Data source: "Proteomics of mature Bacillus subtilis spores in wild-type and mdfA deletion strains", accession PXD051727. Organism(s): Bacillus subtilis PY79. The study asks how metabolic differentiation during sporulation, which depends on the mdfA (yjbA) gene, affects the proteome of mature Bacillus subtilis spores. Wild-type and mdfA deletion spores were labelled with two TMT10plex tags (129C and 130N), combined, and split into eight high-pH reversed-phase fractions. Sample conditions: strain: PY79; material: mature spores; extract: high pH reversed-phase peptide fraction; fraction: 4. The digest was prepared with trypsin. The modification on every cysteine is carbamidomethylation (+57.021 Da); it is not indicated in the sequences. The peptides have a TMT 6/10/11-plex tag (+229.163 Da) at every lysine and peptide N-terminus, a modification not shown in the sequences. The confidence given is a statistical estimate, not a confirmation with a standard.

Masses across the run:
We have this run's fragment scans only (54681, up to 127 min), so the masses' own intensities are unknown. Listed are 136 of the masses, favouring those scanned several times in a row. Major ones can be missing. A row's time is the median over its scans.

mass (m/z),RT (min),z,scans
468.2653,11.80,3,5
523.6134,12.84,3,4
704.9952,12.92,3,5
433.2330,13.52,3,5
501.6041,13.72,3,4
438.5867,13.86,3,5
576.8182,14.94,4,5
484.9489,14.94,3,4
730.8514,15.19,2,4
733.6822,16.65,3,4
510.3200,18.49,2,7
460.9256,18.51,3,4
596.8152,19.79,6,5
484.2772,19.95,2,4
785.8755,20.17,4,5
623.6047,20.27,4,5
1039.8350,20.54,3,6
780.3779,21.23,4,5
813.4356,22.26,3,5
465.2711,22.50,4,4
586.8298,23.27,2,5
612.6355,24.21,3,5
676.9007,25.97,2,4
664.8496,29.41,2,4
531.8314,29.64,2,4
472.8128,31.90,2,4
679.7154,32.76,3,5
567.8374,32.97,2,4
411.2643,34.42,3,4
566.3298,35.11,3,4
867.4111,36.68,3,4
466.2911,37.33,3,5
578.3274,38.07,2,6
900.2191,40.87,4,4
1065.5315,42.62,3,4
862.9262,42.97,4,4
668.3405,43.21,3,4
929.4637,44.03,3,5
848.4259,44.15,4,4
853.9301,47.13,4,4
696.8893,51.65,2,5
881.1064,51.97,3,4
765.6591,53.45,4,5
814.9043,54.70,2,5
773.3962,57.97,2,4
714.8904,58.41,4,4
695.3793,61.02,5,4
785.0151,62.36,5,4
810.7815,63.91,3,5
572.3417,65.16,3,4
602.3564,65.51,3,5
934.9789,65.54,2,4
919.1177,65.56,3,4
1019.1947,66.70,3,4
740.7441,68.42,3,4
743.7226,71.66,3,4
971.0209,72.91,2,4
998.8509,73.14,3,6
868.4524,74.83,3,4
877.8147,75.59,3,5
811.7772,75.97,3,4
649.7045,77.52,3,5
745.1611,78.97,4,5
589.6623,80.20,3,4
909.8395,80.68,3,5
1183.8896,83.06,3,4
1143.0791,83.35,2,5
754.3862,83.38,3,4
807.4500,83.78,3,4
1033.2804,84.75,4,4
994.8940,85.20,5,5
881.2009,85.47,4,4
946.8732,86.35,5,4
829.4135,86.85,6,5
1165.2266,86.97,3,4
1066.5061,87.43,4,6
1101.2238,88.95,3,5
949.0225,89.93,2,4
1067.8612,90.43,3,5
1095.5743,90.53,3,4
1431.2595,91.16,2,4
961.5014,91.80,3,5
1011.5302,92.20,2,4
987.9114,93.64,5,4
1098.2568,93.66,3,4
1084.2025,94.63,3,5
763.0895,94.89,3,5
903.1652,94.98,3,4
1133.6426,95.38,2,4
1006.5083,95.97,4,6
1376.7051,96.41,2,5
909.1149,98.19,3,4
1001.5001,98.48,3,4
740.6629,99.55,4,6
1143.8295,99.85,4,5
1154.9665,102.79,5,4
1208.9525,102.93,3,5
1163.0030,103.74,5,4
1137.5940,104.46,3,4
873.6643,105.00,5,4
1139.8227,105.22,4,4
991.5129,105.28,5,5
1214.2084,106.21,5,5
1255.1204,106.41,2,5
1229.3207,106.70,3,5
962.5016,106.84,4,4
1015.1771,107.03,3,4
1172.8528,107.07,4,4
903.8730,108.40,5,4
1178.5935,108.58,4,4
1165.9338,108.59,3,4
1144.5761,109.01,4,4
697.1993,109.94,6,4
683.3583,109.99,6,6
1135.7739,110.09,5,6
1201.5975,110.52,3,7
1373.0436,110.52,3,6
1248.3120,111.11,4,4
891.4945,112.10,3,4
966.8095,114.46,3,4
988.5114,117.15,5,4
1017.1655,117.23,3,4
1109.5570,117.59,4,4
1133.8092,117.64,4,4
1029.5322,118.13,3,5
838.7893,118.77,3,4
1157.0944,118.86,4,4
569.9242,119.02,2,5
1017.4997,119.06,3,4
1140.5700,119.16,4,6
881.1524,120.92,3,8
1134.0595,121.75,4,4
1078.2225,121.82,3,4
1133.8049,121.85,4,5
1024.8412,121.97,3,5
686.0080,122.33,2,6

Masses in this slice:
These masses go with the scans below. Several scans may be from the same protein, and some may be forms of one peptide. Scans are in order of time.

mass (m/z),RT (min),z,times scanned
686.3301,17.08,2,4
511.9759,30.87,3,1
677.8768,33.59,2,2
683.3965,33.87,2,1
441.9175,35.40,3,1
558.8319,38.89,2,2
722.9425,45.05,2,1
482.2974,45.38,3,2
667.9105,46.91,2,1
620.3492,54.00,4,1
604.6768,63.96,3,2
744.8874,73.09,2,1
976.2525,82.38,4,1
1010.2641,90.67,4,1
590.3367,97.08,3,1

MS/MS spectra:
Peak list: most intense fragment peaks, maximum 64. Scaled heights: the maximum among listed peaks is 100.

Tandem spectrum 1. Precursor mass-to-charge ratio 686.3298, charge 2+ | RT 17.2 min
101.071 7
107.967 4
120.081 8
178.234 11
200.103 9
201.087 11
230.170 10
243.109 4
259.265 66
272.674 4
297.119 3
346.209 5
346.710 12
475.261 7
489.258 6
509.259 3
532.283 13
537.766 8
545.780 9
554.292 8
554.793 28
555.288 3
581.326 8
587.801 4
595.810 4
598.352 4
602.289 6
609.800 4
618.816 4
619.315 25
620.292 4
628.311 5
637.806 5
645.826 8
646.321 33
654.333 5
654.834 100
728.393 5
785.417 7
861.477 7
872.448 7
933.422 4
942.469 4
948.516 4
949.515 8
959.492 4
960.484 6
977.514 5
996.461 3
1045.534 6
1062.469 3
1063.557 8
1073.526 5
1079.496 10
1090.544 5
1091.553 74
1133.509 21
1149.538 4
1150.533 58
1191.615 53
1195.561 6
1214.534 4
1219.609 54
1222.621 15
Peptide candidates: no reliable match

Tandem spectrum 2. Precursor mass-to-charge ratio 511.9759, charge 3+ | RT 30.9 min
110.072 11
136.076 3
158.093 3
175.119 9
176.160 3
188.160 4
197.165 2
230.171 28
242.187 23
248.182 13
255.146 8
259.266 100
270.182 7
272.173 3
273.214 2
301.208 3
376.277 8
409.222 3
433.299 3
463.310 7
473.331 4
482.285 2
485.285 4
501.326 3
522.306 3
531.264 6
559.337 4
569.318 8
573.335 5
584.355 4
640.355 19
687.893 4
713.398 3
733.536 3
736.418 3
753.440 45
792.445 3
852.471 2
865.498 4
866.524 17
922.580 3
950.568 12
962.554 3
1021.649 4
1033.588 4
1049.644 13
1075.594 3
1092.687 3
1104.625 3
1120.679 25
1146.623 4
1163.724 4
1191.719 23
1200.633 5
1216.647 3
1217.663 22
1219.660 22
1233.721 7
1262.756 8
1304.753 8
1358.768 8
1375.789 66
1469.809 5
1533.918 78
Peptide candidates:
- AYKEVAAAPR - 99%
Peak annotations: y(1) 175.119; y(2) 272.173; y(5) 485.285; y(6) 584.355; y(7) 713.398; y(9) 1233.721; b(1) 301.208; b(4) 950.568; b(5) 1049.644; b(6) 1120.679; b(7) 1191.719; b(8) 1262.756; y(1)-NH3 158.093; y(2)-NH3 255.146; a(1) 273.214; a(4) 922.580; a(5) 1021.649; a(6) 1092.687; a(7) 1163.724; precursor 1533.918; imm. Y 136.076; whole tag 230.171

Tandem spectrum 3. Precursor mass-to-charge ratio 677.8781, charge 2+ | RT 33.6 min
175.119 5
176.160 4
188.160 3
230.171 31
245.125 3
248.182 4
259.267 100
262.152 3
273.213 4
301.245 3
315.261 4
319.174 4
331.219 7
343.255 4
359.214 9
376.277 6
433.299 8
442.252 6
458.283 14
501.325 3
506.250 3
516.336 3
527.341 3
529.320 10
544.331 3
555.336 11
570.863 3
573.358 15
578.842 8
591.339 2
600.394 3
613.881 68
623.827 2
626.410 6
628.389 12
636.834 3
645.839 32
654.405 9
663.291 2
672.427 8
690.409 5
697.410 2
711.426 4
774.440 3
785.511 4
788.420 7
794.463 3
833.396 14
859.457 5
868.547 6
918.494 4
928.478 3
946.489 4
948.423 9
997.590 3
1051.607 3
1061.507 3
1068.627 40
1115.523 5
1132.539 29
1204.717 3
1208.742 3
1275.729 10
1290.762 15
Peptide candidates:
- EM(ox)LVGM(ox)GK - 90%
Peak annotations: y(1) 376.277; y(2) 433.299; b(1) 359.214; b(2) 506.250; y(3)-CH4SO 516.336; y(4)-CH4SO 573.358; y(5)-CH4SO 672.427; y(6)-CH4SO 785.511; b(2)-CH4SO 442.252; b(3)-CH4SO 555.336; b(4)-CH4SO 654.405; b(5)-CH4SO 711.426; a(1) 331.219; a(3) 591.339; whole tag 230.171
Probable second peptide in the scan: LDAVCASM(ox)SR, 2+, precursor 677.84. Ions: y(1) 175.119; y(2) 262.152; b(2) 458.283; b(3) 529.320; b(4) 628.389; b(5) 788.420; b(6) 859.457; b(7) 946.489

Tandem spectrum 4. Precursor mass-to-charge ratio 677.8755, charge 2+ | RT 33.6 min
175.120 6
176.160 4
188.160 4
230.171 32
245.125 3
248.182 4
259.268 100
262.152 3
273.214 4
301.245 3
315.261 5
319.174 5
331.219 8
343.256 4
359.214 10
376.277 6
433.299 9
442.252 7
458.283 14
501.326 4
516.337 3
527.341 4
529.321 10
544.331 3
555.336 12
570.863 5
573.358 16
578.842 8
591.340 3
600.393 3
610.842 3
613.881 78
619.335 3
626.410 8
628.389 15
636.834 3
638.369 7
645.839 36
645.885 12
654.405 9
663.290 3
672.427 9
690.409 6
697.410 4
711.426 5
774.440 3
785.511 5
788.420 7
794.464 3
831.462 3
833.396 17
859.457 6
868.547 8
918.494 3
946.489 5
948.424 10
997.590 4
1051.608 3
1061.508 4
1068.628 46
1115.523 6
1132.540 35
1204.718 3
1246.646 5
The same precursor as scan 3 and at about the same time. Shared peaks include that scan's b(1), y(1) and y(2).
Peptide candidates:
- EM(ox)LVGM(ox)GK - 90%
Peak annotations: y(1) 376.277; y(2) 433.299; b(1) 359.214; b(3) 619.335; y(3)-CH4SO 516.337; y(4)-CH4SO 573.358; y(5)-CH4SO 672.427; y(6)-CH4SO 785.511; b(2)-CH4SO 442.252; b(3)-CH4SO 555.336; b(4)-CH4SO 654.405; b(5)-CH4SO 711.426; a(1) 331.219; a(3) 591.340; whole tag 230.171
Probable second peptide in the scan: LDAVCASM(ox)SR, 2+, precursor 677.84. Ions: y(1) 175.120; y(2) 262.152; b(2) 458.283; b(3) 529.321; b(4) 628.389; b(5) 788.420; b(6) 859.457; b(7) 946.489

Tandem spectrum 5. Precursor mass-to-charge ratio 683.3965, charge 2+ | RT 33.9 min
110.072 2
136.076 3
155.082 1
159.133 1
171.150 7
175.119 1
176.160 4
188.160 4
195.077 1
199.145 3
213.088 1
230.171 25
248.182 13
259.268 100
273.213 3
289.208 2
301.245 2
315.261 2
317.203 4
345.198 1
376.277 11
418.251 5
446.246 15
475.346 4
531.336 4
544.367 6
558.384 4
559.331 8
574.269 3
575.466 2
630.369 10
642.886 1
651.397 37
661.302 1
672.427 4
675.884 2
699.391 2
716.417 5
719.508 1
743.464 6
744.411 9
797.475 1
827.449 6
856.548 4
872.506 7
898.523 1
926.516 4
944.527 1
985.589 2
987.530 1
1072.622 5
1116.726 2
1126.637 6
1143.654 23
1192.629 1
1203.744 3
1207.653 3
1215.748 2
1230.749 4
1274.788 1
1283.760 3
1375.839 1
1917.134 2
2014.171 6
Peptide candidates:
- SEIANM(ox)VK - 99%
Peak annotations: y(1) 376.277; y(2) 475.346; b(1) 317.203; b(2) 446.246; b(3) 559.331; b(4) 630.369; b(5) 744.411; y(3)-CH4SO 558.384; y(4)-CH4SO 672.427; y(5)-CH4SO 743.464; y(6)-CH4SO 856.548; y(7)-CH4SO 985.589; b(6)-CH4SO 827.449; b(7)-CH4SO 926.516; a(1) 289.208; a(2) 418.251; a(3) 531.336; a(5) 716.417; precursor-CH4SO++ 651.397; whole tag 230.171

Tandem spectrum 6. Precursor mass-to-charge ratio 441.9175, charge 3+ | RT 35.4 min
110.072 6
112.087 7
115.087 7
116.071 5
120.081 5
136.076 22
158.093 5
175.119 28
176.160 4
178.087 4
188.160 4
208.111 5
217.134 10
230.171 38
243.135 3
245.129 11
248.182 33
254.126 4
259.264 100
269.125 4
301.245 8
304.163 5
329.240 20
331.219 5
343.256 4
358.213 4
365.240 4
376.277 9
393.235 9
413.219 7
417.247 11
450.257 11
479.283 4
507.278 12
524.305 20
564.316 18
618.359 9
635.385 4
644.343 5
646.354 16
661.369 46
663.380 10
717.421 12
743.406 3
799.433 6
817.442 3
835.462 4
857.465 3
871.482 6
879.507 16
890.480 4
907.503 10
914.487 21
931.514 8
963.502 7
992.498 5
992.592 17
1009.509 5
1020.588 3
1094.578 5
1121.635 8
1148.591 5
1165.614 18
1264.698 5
Peptide candidates:
- YGGRPFLER - 99%
Peak annotations: y(1) 175.119; y(2) 304.163; y(3) 417.247; y(4) 564.316; y(5) 661.369; y(8) 931.514; b(1) 393.235; b(2) 450.257; b(3) 507.278; b(4) 663.380; b(6) 907.503; b(7) 1020.588; y(1)-NH3 158.093; y(5)-NH3 644.343; y(7)-NH3 857.465; y(8)-NH3 914.487; b(4)-NH3 646.354; b(5)-NH3 743.406; b(6)-NH3 890.480; a(1) 365.240; a(3) 479.283; a(4) 635.385; a(6) 879.507; a(7) 992.592; int. PFL 358.213; imm. R-NH3 112.087; imm. F 120.081; imm. Y 136.076; whole tag 230.171

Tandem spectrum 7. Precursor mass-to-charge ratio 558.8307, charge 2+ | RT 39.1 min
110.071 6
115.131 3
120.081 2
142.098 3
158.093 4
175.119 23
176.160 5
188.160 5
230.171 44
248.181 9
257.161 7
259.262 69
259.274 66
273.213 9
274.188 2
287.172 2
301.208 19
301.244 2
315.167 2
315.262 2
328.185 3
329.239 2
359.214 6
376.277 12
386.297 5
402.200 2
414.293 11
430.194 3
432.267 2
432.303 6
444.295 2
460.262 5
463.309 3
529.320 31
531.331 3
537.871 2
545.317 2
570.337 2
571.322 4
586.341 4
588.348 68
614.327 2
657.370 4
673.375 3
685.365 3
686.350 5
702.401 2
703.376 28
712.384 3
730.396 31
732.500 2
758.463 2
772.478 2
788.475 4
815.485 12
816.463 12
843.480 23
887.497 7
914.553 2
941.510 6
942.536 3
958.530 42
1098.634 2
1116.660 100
Peptide candidates:
- AIDGSGLVR - 99%
Peak annotations: y(1) 175.119; y(2) 274.188; y(4) 444.295; y(5) 531.331; y(6) 588.348; y(7) 703.376; y(8) 816.463; b(1) 301.208; b(2) 414.293; b(3) 529.320; b(4) 586.341; b(5) 673.375; b(6) 730.396; b(7) 843.480; y(1)-NH3 158.093; y(2)-NH3 257.161; y(6)-H2O 570.337; y(6)-NH3 571.322; y(7)-H2O 685.365; y(7)-NH3 686.350; b(6)-H2O 712.384; a(1) 273.213; a(2) 386.297; a(6) 702.401; a(7) 815.485; precursor 1116.660; int. GSGL 315.167; whole tag 230.171

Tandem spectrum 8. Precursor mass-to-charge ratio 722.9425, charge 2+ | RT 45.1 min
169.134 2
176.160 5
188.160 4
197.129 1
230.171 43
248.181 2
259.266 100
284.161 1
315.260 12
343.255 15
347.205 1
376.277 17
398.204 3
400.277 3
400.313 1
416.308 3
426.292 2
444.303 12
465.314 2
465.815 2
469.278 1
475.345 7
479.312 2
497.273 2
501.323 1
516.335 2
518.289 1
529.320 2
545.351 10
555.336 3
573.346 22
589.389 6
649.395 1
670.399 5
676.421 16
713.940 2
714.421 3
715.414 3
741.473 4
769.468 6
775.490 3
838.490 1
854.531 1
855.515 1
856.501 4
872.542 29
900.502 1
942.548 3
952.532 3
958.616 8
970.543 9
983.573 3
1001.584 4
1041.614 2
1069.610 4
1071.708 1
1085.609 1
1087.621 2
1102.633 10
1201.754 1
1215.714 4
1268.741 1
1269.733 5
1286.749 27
Peptide candidates:
- LTEPVSNVK - 99%
Peak annotations: y(1) 376.277; y(2) 475.345; y(3) 589.389; y(4) 676.421; y(5) 775.490; y(6) 872.542; y(7) 1001.584; y(8) 1102.633; b(1) 343.255; b(2) 444.303; b(3) 573.346; b(4) 670.399; b(5) 769.468; b(6) 856.501; b(7) 970.543; b(8) 1069.610; y(6)-H2O 854.531; y(6)-NH3 855.515; y(7)-H2O 983.573; y(8)-NH3 1085.609; b(2)-H2O 426.292; b(3)-H2O 555.336; b(6)-H2O 838.490; b(7)-H2O 952.532; a(1) 315.260; a(2) 416.308; a(3) 545.351; a(5) 741.473; a(7) 942.548; a(8) 1041.614; precursor-H2O++ 713.940; int. PV-CO 169.134; int. PV 197.129; int. PVS 284.161; int. PVSN 398.204; int. PVSNV 497.273; whole tag 230.171

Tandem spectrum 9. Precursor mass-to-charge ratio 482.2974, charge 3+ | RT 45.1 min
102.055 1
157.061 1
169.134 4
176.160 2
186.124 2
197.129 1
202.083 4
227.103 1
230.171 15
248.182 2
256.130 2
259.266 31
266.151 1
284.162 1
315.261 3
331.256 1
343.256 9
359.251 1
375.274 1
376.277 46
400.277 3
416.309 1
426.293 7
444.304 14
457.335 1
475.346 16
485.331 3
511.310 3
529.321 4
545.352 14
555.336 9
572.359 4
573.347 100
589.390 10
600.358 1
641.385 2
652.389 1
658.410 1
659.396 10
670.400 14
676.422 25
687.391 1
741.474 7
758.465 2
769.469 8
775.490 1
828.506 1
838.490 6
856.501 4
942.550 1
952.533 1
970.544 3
The same neutral mass as scan 8, in a different charge state and at about the same time. Recurring here: that scan's b(5), b(6), b(7), y(1), y(2), y(3), y(4) and y(5).
Peptide candidates:
- LTEPVSNVK - 99%
Peak annotations: y(1) 376.277; y(2) 475.346; y(3) 589.390; y(4) 676.422; y(5) 775.490; b(1) 343.256; b(2) 444.304; b(3) 573.347; b(4) 670.400; b(5) 769.469; b(6) 856.501; b(7) 970.544; y(1)-NH3 359.251; y(2)-H2O 457.335; y(3)-NH3 572.359; y(4)-H2O 658.410; y(4)-NH3 659.396; y(5)-NH3 758.465; b(2)-H2O 426.293; b(3)-H2O 555.336; b(4)-H2O 652.389; b(6)-H2O 838.490; b(7)-H2O 952.533; a(1) 315.261; a(2) 416.309; a(3) 545.352; a(5) 741.474; a(6) 828.506; a(7) 942.550; int. PV-CO 169.134; int. PV 197.129; int. SN 202.083; int. EP 227.103; int. PVS-H2O 266.151; int. PVS 284.162; imm. E 102.055; whole tag 230.171

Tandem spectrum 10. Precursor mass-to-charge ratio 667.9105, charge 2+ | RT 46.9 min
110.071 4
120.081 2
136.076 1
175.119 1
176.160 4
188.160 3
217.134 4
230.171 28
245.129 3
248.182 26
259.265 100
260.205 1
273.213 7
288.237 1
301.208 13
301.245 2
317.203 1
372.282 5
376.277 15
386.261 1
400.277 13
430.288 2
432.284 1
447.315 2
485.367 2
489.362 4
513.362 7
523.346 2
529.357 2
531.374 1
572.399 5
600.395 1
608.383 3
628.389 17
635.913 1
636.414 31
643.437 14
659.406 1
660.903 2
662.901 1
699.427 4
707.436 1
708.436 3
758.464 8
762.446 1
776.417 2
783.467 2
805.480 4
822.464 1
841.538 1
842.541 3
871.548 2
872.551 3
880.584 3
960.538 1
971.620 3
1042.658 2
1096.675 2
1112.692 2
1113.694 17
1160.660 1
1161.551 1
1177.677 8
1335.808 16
Peptide candidates:
- AVIN(deam)AM(ox)IK - 99%
Peak annotations: y(1) 376.277; y(2) 489.362; y(4) 707.436; y(5) 822.464; b(1) 301.208; b(2) 400.277; b(3) 513.362; b(4) 628.389; b(5) 699.427; y(3)-CH4SO 572.399; y(4)-CH4SO 643.437; y(5)-CH4SO 758.464; y(6)-CH4SO 871.548; a(1) 273.213; a(2) 372.282; a(3) 485.367; a(4) 600.395; precursor-CH4SO++ 635.913; whole tag 230.171

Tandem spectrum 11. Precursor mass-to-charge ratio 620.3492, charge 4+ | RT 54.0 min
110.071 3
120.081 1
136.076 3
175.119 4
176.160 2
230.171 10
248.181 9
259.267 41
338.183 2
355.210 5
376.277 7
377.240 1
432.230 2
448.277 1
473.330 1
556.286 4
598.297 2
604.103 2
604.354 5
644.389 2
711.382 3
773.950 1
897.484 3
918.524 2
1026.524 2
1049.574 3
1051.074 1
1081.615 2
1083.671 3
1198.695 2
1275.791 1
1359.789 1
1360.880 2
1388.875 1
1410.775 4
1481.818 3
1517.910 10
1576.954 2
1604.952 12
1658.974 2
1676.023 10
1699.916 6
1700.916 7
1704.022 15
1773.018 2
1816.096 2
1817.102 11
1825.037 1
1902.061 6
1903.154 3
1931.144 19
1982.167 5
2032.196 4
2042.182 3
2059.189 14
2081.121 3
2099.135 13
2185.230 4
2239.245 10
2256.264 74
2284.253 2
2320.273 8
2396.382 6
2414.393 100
Peptide candidates:
- SDKEKIESVLNEPM(ox)R - 99%
Peak annotations: y(1) 175.119; b(2) 432.230; b(4) 918.524; b(5) 1275.791; b(6) 1388.875; b(7) 1517.910; b(8) 1604.952; b(9) 1704.022; b(10) 1817.102; b(11) 1931.144; b(11)+++ 644.389; y(3)-CH4SO 355.210; y(5)-CH4SO 598.297; y(6)-CH4SO 711.382; y(8)-CH4SO 897.484; y(9)-CH4SO 1026.524; b(12)-H2O 2042.182; a(6) 1360.880; a(8) 1576.954; a(9) 1676.023; a(11) 1903.154; precursor-CH4SO++++ 604.354; whole tag 230.171

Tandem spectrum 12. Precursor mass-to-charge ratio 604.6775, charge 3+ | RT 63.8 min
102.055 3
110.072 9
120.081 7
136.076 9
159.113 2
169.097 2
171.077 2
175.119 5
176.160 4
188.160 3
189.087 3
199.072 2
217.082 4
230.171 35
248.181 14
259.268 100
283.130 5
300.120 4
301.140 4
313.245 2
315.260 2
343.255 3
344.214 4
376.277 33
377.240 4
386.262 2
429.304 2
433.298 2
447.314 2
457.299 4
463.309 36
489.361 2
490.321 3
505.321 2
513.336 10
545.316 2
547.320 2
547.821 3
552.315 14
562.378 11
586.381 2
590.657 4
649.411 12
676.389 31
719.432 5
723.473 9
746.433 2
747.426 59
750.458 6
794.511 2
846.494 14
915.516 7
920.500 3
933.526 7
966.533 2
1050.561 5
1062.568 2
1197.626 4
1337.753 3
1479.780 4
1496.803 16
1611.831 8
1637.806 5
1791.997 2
Peptide candidates:
- FIDAAVSETSVSK - 99%
Peak annotations: y(1) 376.277; y(2) 463.309; y(3) 562.378; y(4) 649.411; y(5) 750.458; y(7) 966.533; b(1) 377.240; b(2) 490.321; b(4) 676.389; b(5) 747.426; b(6) 846.494; b(7) 933.526; b(8) 1062.568; b(7)-H2O 915.516; a(5) 719.432; int. TS-H2O 171.077; int. TS 189.087; int. SE-H2O 199.072; int. SE 217.082; imm. E 102.055; imm. F 120.081; whole tag 230.171

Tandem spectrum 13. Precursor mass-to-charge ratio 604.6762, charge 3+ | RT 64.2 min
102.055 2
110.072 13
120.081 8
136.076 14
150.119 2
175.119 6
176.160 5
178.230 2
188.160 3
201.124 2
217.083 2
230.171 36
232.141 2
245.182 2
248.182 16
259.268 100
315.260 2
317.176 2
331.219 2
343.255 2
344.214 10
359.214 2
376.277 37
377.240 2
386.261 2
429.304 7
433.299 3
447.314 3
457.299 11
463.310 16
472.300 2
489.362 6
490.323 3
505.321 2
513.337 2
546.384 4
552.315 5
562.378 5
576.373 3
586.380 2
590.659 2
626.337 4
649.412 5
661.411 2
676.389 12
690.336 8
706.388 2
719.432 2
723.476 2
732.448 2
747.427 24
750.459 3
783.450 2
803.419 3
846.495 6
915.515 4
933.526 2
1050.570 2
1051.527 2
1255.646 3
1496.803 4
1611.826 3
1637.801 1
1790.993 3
The same precursor as scan 12 and at about the same time. Shared peaks include that scan's b(5), b(6), b(7), y(1), y(2), y(3), y(4) and y(5).
Peptide candidates:
- FIDAAVSETSVSK - 99%
Peak annotations: y(1) 376.277; y(2) 463.310; y(3) 562.378; y(4) 649.412; y(5) 750.459; b(1) 377.240; b(2) 490.323; b(4) 676.389; b(5) 747.427; b(6) 846.495; b(7) 933.526; y(5)-H2O 732.448; b(7)-H2O 915.515; a(5) 719.432; imm. E 102.055; imm. F 120.081; whole tag 230.171

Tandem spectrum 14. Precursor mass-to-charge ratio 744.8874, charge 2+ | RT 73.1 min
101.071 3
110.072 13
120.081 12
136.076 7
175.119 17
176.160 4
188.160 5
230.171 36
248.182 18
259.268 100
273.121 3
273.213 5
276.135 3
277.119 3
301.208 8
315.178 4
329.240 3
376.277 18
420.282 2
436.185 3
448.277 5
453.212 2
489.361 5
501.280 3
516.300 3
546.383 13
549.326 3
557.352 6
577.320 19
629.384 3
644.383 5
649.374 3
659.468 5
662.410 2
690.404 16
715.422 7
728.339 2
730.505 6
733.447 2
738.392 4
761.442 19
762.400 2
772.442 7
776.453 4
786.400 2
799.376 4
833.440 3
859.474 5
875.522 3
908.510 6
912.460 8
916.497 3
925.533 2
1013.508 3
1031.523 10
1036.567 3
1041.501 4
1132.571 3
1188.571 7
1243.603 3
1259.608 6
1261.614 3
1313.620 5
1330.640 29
Peptide candidates:
- AFELAFQYDR - 99%
Peak annotations: y(1) 175.119; y(3) 453.212; y(5) 728.339; y(6) 799.376; y(7) 912.460; y(8) 1041.501; y(9) 1188.571; b(1) 301.208; b(2) 448.277; b(3) 577.320; b(4) 690.404; b(5) 761.442; b(6) 908.510; b(7) 1036.567; y(2)-NH3 273.121; y(3)-NH3 436.185; a(1) 273.213; a(2) 420.282; a(3) 549.326; a(4) 662.410; a(5) 733.447; imm. Q 101.071; imm. F 120.081; imm. Y 136.076; whole tag 230.171

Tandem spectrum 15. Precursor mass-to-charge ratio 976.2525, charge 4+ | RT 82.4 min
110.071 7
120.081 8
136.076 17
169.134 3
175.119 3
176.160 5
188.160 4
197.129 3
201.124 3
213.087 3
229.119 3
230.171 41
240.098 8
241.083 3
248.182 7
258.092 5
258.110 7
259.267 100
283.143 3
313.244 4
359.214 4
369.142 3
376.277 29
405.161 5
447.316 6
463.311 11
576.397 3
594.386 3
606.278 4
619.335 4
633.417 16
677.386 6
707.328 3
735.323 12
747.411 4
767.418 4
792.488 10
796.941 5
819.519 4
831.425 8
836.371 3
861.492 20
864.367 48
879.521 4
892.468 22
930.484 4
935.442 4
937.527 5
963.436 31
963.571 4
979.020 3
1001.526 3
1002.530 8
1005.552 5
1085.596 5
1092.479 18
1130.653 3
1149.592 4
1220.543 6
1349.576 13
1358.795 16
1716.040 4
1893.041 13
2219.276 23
Peptide candidates:
- ESCEEVEQELGYPCFVKPANLGSSVGISK via the M+1 peak - 99%
Peak annotations: y(1) 376.277; y(2) 463.311; y(3) 576.397; y(4) 633.417; y(6) 819.519; y(8) 963.571; y(12) 1358.795; y(13) 1716.040; y(17) 2219.276; b(1) 359.214; b(3) 606.278; b(4) 735.323; b(5) 864.367; b(6) 963.436; b(7) 1092.479; b(8) 1220.543; b(9) 1349.576; a(4) 707.328; a(5) 836.371; a(6) 935.442; int. IS 201.124; int. EV 229.119; int. EQ-H2O 240.098; int. PC 258.092; int. EQ 258.110; int. PAN 283.143; int. PCF 405.161; int. PCFVK 861.492; imm. F 120.081; imm. Y 136.076; whole tag 230.171

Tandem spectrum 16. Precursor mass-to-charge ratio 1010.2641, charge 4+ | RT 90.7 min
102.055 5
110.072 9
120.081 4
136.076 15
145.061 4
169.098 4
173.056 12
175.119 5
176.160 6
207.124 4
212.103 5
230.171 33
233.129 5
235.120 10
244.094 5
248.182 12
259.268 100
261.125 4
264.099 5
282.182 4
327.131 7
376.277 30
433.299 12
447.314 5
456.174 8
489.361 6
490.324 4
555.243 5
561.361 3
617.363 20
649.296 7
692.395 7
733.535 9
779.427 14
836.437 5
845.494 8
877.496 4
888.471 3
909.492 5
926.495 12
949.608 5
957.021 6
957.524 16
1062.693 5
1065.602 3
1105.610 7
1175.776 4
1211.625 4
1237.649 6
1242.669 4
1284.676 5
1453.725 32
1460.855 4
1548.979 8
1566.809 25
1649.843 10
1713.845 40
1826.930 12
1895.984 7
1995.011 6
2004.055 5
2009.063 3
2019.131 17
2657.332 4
Peptide candidates:
- AKYEDGDTDLM(ox)IPAIVTDEEYATISDM(ox)AIK - 90%
Peak annotations: y(1) 376.277; y(2) 489.361; y(6) 909.492; b(5) 1065.602; b(7) 1237.649; b(9) 1453.725; b(10) 1566.809; b(11) 1713.845; b(12) 1826.930; b(14) 1995.011; y(6)-CH4SO 845.494; b(11)-CH4SO 1649.843; int. IPA 282.182; imm. E 102.055; imm. Y 136.076; whole tag 230.171

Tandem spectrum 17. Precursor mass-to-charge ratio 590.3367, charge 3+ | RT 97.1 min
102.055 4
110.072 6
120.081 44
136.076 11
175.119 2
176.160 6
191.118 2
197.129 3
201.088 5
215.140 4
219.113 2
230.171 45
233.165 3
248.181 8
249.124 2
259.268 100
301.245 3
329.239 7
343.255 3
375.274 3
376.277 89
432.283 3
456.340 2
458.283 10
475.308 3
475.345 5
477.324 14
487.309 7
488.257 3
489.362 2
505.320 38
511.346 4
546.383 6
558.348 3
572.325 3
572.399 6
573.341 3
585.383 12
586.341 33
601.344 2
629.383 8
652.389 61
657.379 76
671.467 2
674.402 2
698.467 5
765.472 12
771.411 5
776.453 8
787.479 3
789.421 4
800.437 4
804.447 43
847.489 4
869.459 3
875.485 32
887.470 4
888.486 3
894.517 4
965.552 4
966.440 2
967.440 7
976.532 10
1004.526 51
Peptide candidates:
- VEQAFAEIFEK - 99%
Peak annotations: y(1) 376.277; y(2) 505.320; y(3) 652.389; y(4) 765.472; y(5) 894.517; y(6) 965.552; b(1) 329.239; b(2) 458.283; b(3) 586.341; b(4) 657.379; b(5) 804.447; b(6) 875.485; b(7) 1004.526; y(2)-H2O 487.309; a(1) 301.245; a(3) 558.348; a(4) 629.383; a(5) 776.453; a(6) 847.489; a(7) 976.532; int. AF-CO 191.118; int. AE 201.088; int. AF 219.113; imm. E 102.055; imm. F 120.081; whole tag 230.171

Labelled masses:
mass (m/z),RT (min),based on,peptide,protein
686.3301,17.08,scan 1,unknown,-
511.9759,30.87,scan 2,AYKEVAAAPR,yusF
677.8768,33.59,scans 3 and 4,EM(ox)LVGM(ox)GK,comER
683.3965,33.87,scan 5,SEIANM(ox)VK,glcD
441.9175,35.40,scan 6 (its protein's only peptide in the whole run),YGGRPFLER,ykoX (rests on one peptide)
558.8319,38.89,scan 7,AIDGSGLVR,ddl
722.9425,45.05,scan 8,LTEPVSNVK,ddl
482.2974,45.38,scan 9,LTEPVSNVK,ddl
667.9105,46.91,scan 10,AVIN(deam)AM(ox)IK,yqfO
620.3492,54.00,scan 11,SDKEKIESVLNEPM(ox)R,yusF
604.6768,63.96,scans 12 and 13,FIDAAVSETSVSK,comER
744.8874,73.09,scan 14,AFELAFQYDR,ddl
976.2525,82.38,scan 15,ESCEEVEQELGYPCFVKPANLGSSVGISK via the M+1 peak,ddl
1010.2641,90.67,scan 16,AKYEDGDTDLM(ox)IPAIVTDEEYATISDM(ox)AIK,ddl
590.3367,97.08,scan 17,VEQAFAEIFEK,glcD

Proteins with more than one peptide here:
- Scans 2 and 11: 2 peptides of Uncharacterized protein YusF (yusF, O32172). These scans cover residues 40-54 and 111-120 of its 146 residues.
- Scans 3, 4, 12 and 13: 2 peptides of ComE operon protein 4 (comER, P39696). These scans cover residues 183-195 and 204-211 of its 273 residues.
- Scans 5 and 17: 2 peptides of Glycolate oxidase subunit GlcD (glcD, P94535). These scans cover residues 347-354 and 395-405 of its 470 residues.
- Scans 7, 8, 9, 14, 15 and 16: 5 peptides of D-alanine--D-alanine ligase (ddl, P96612). These scans cover residues 47-55, 160-188, 198-207, 249-278 and 282-290 of its 354 residues.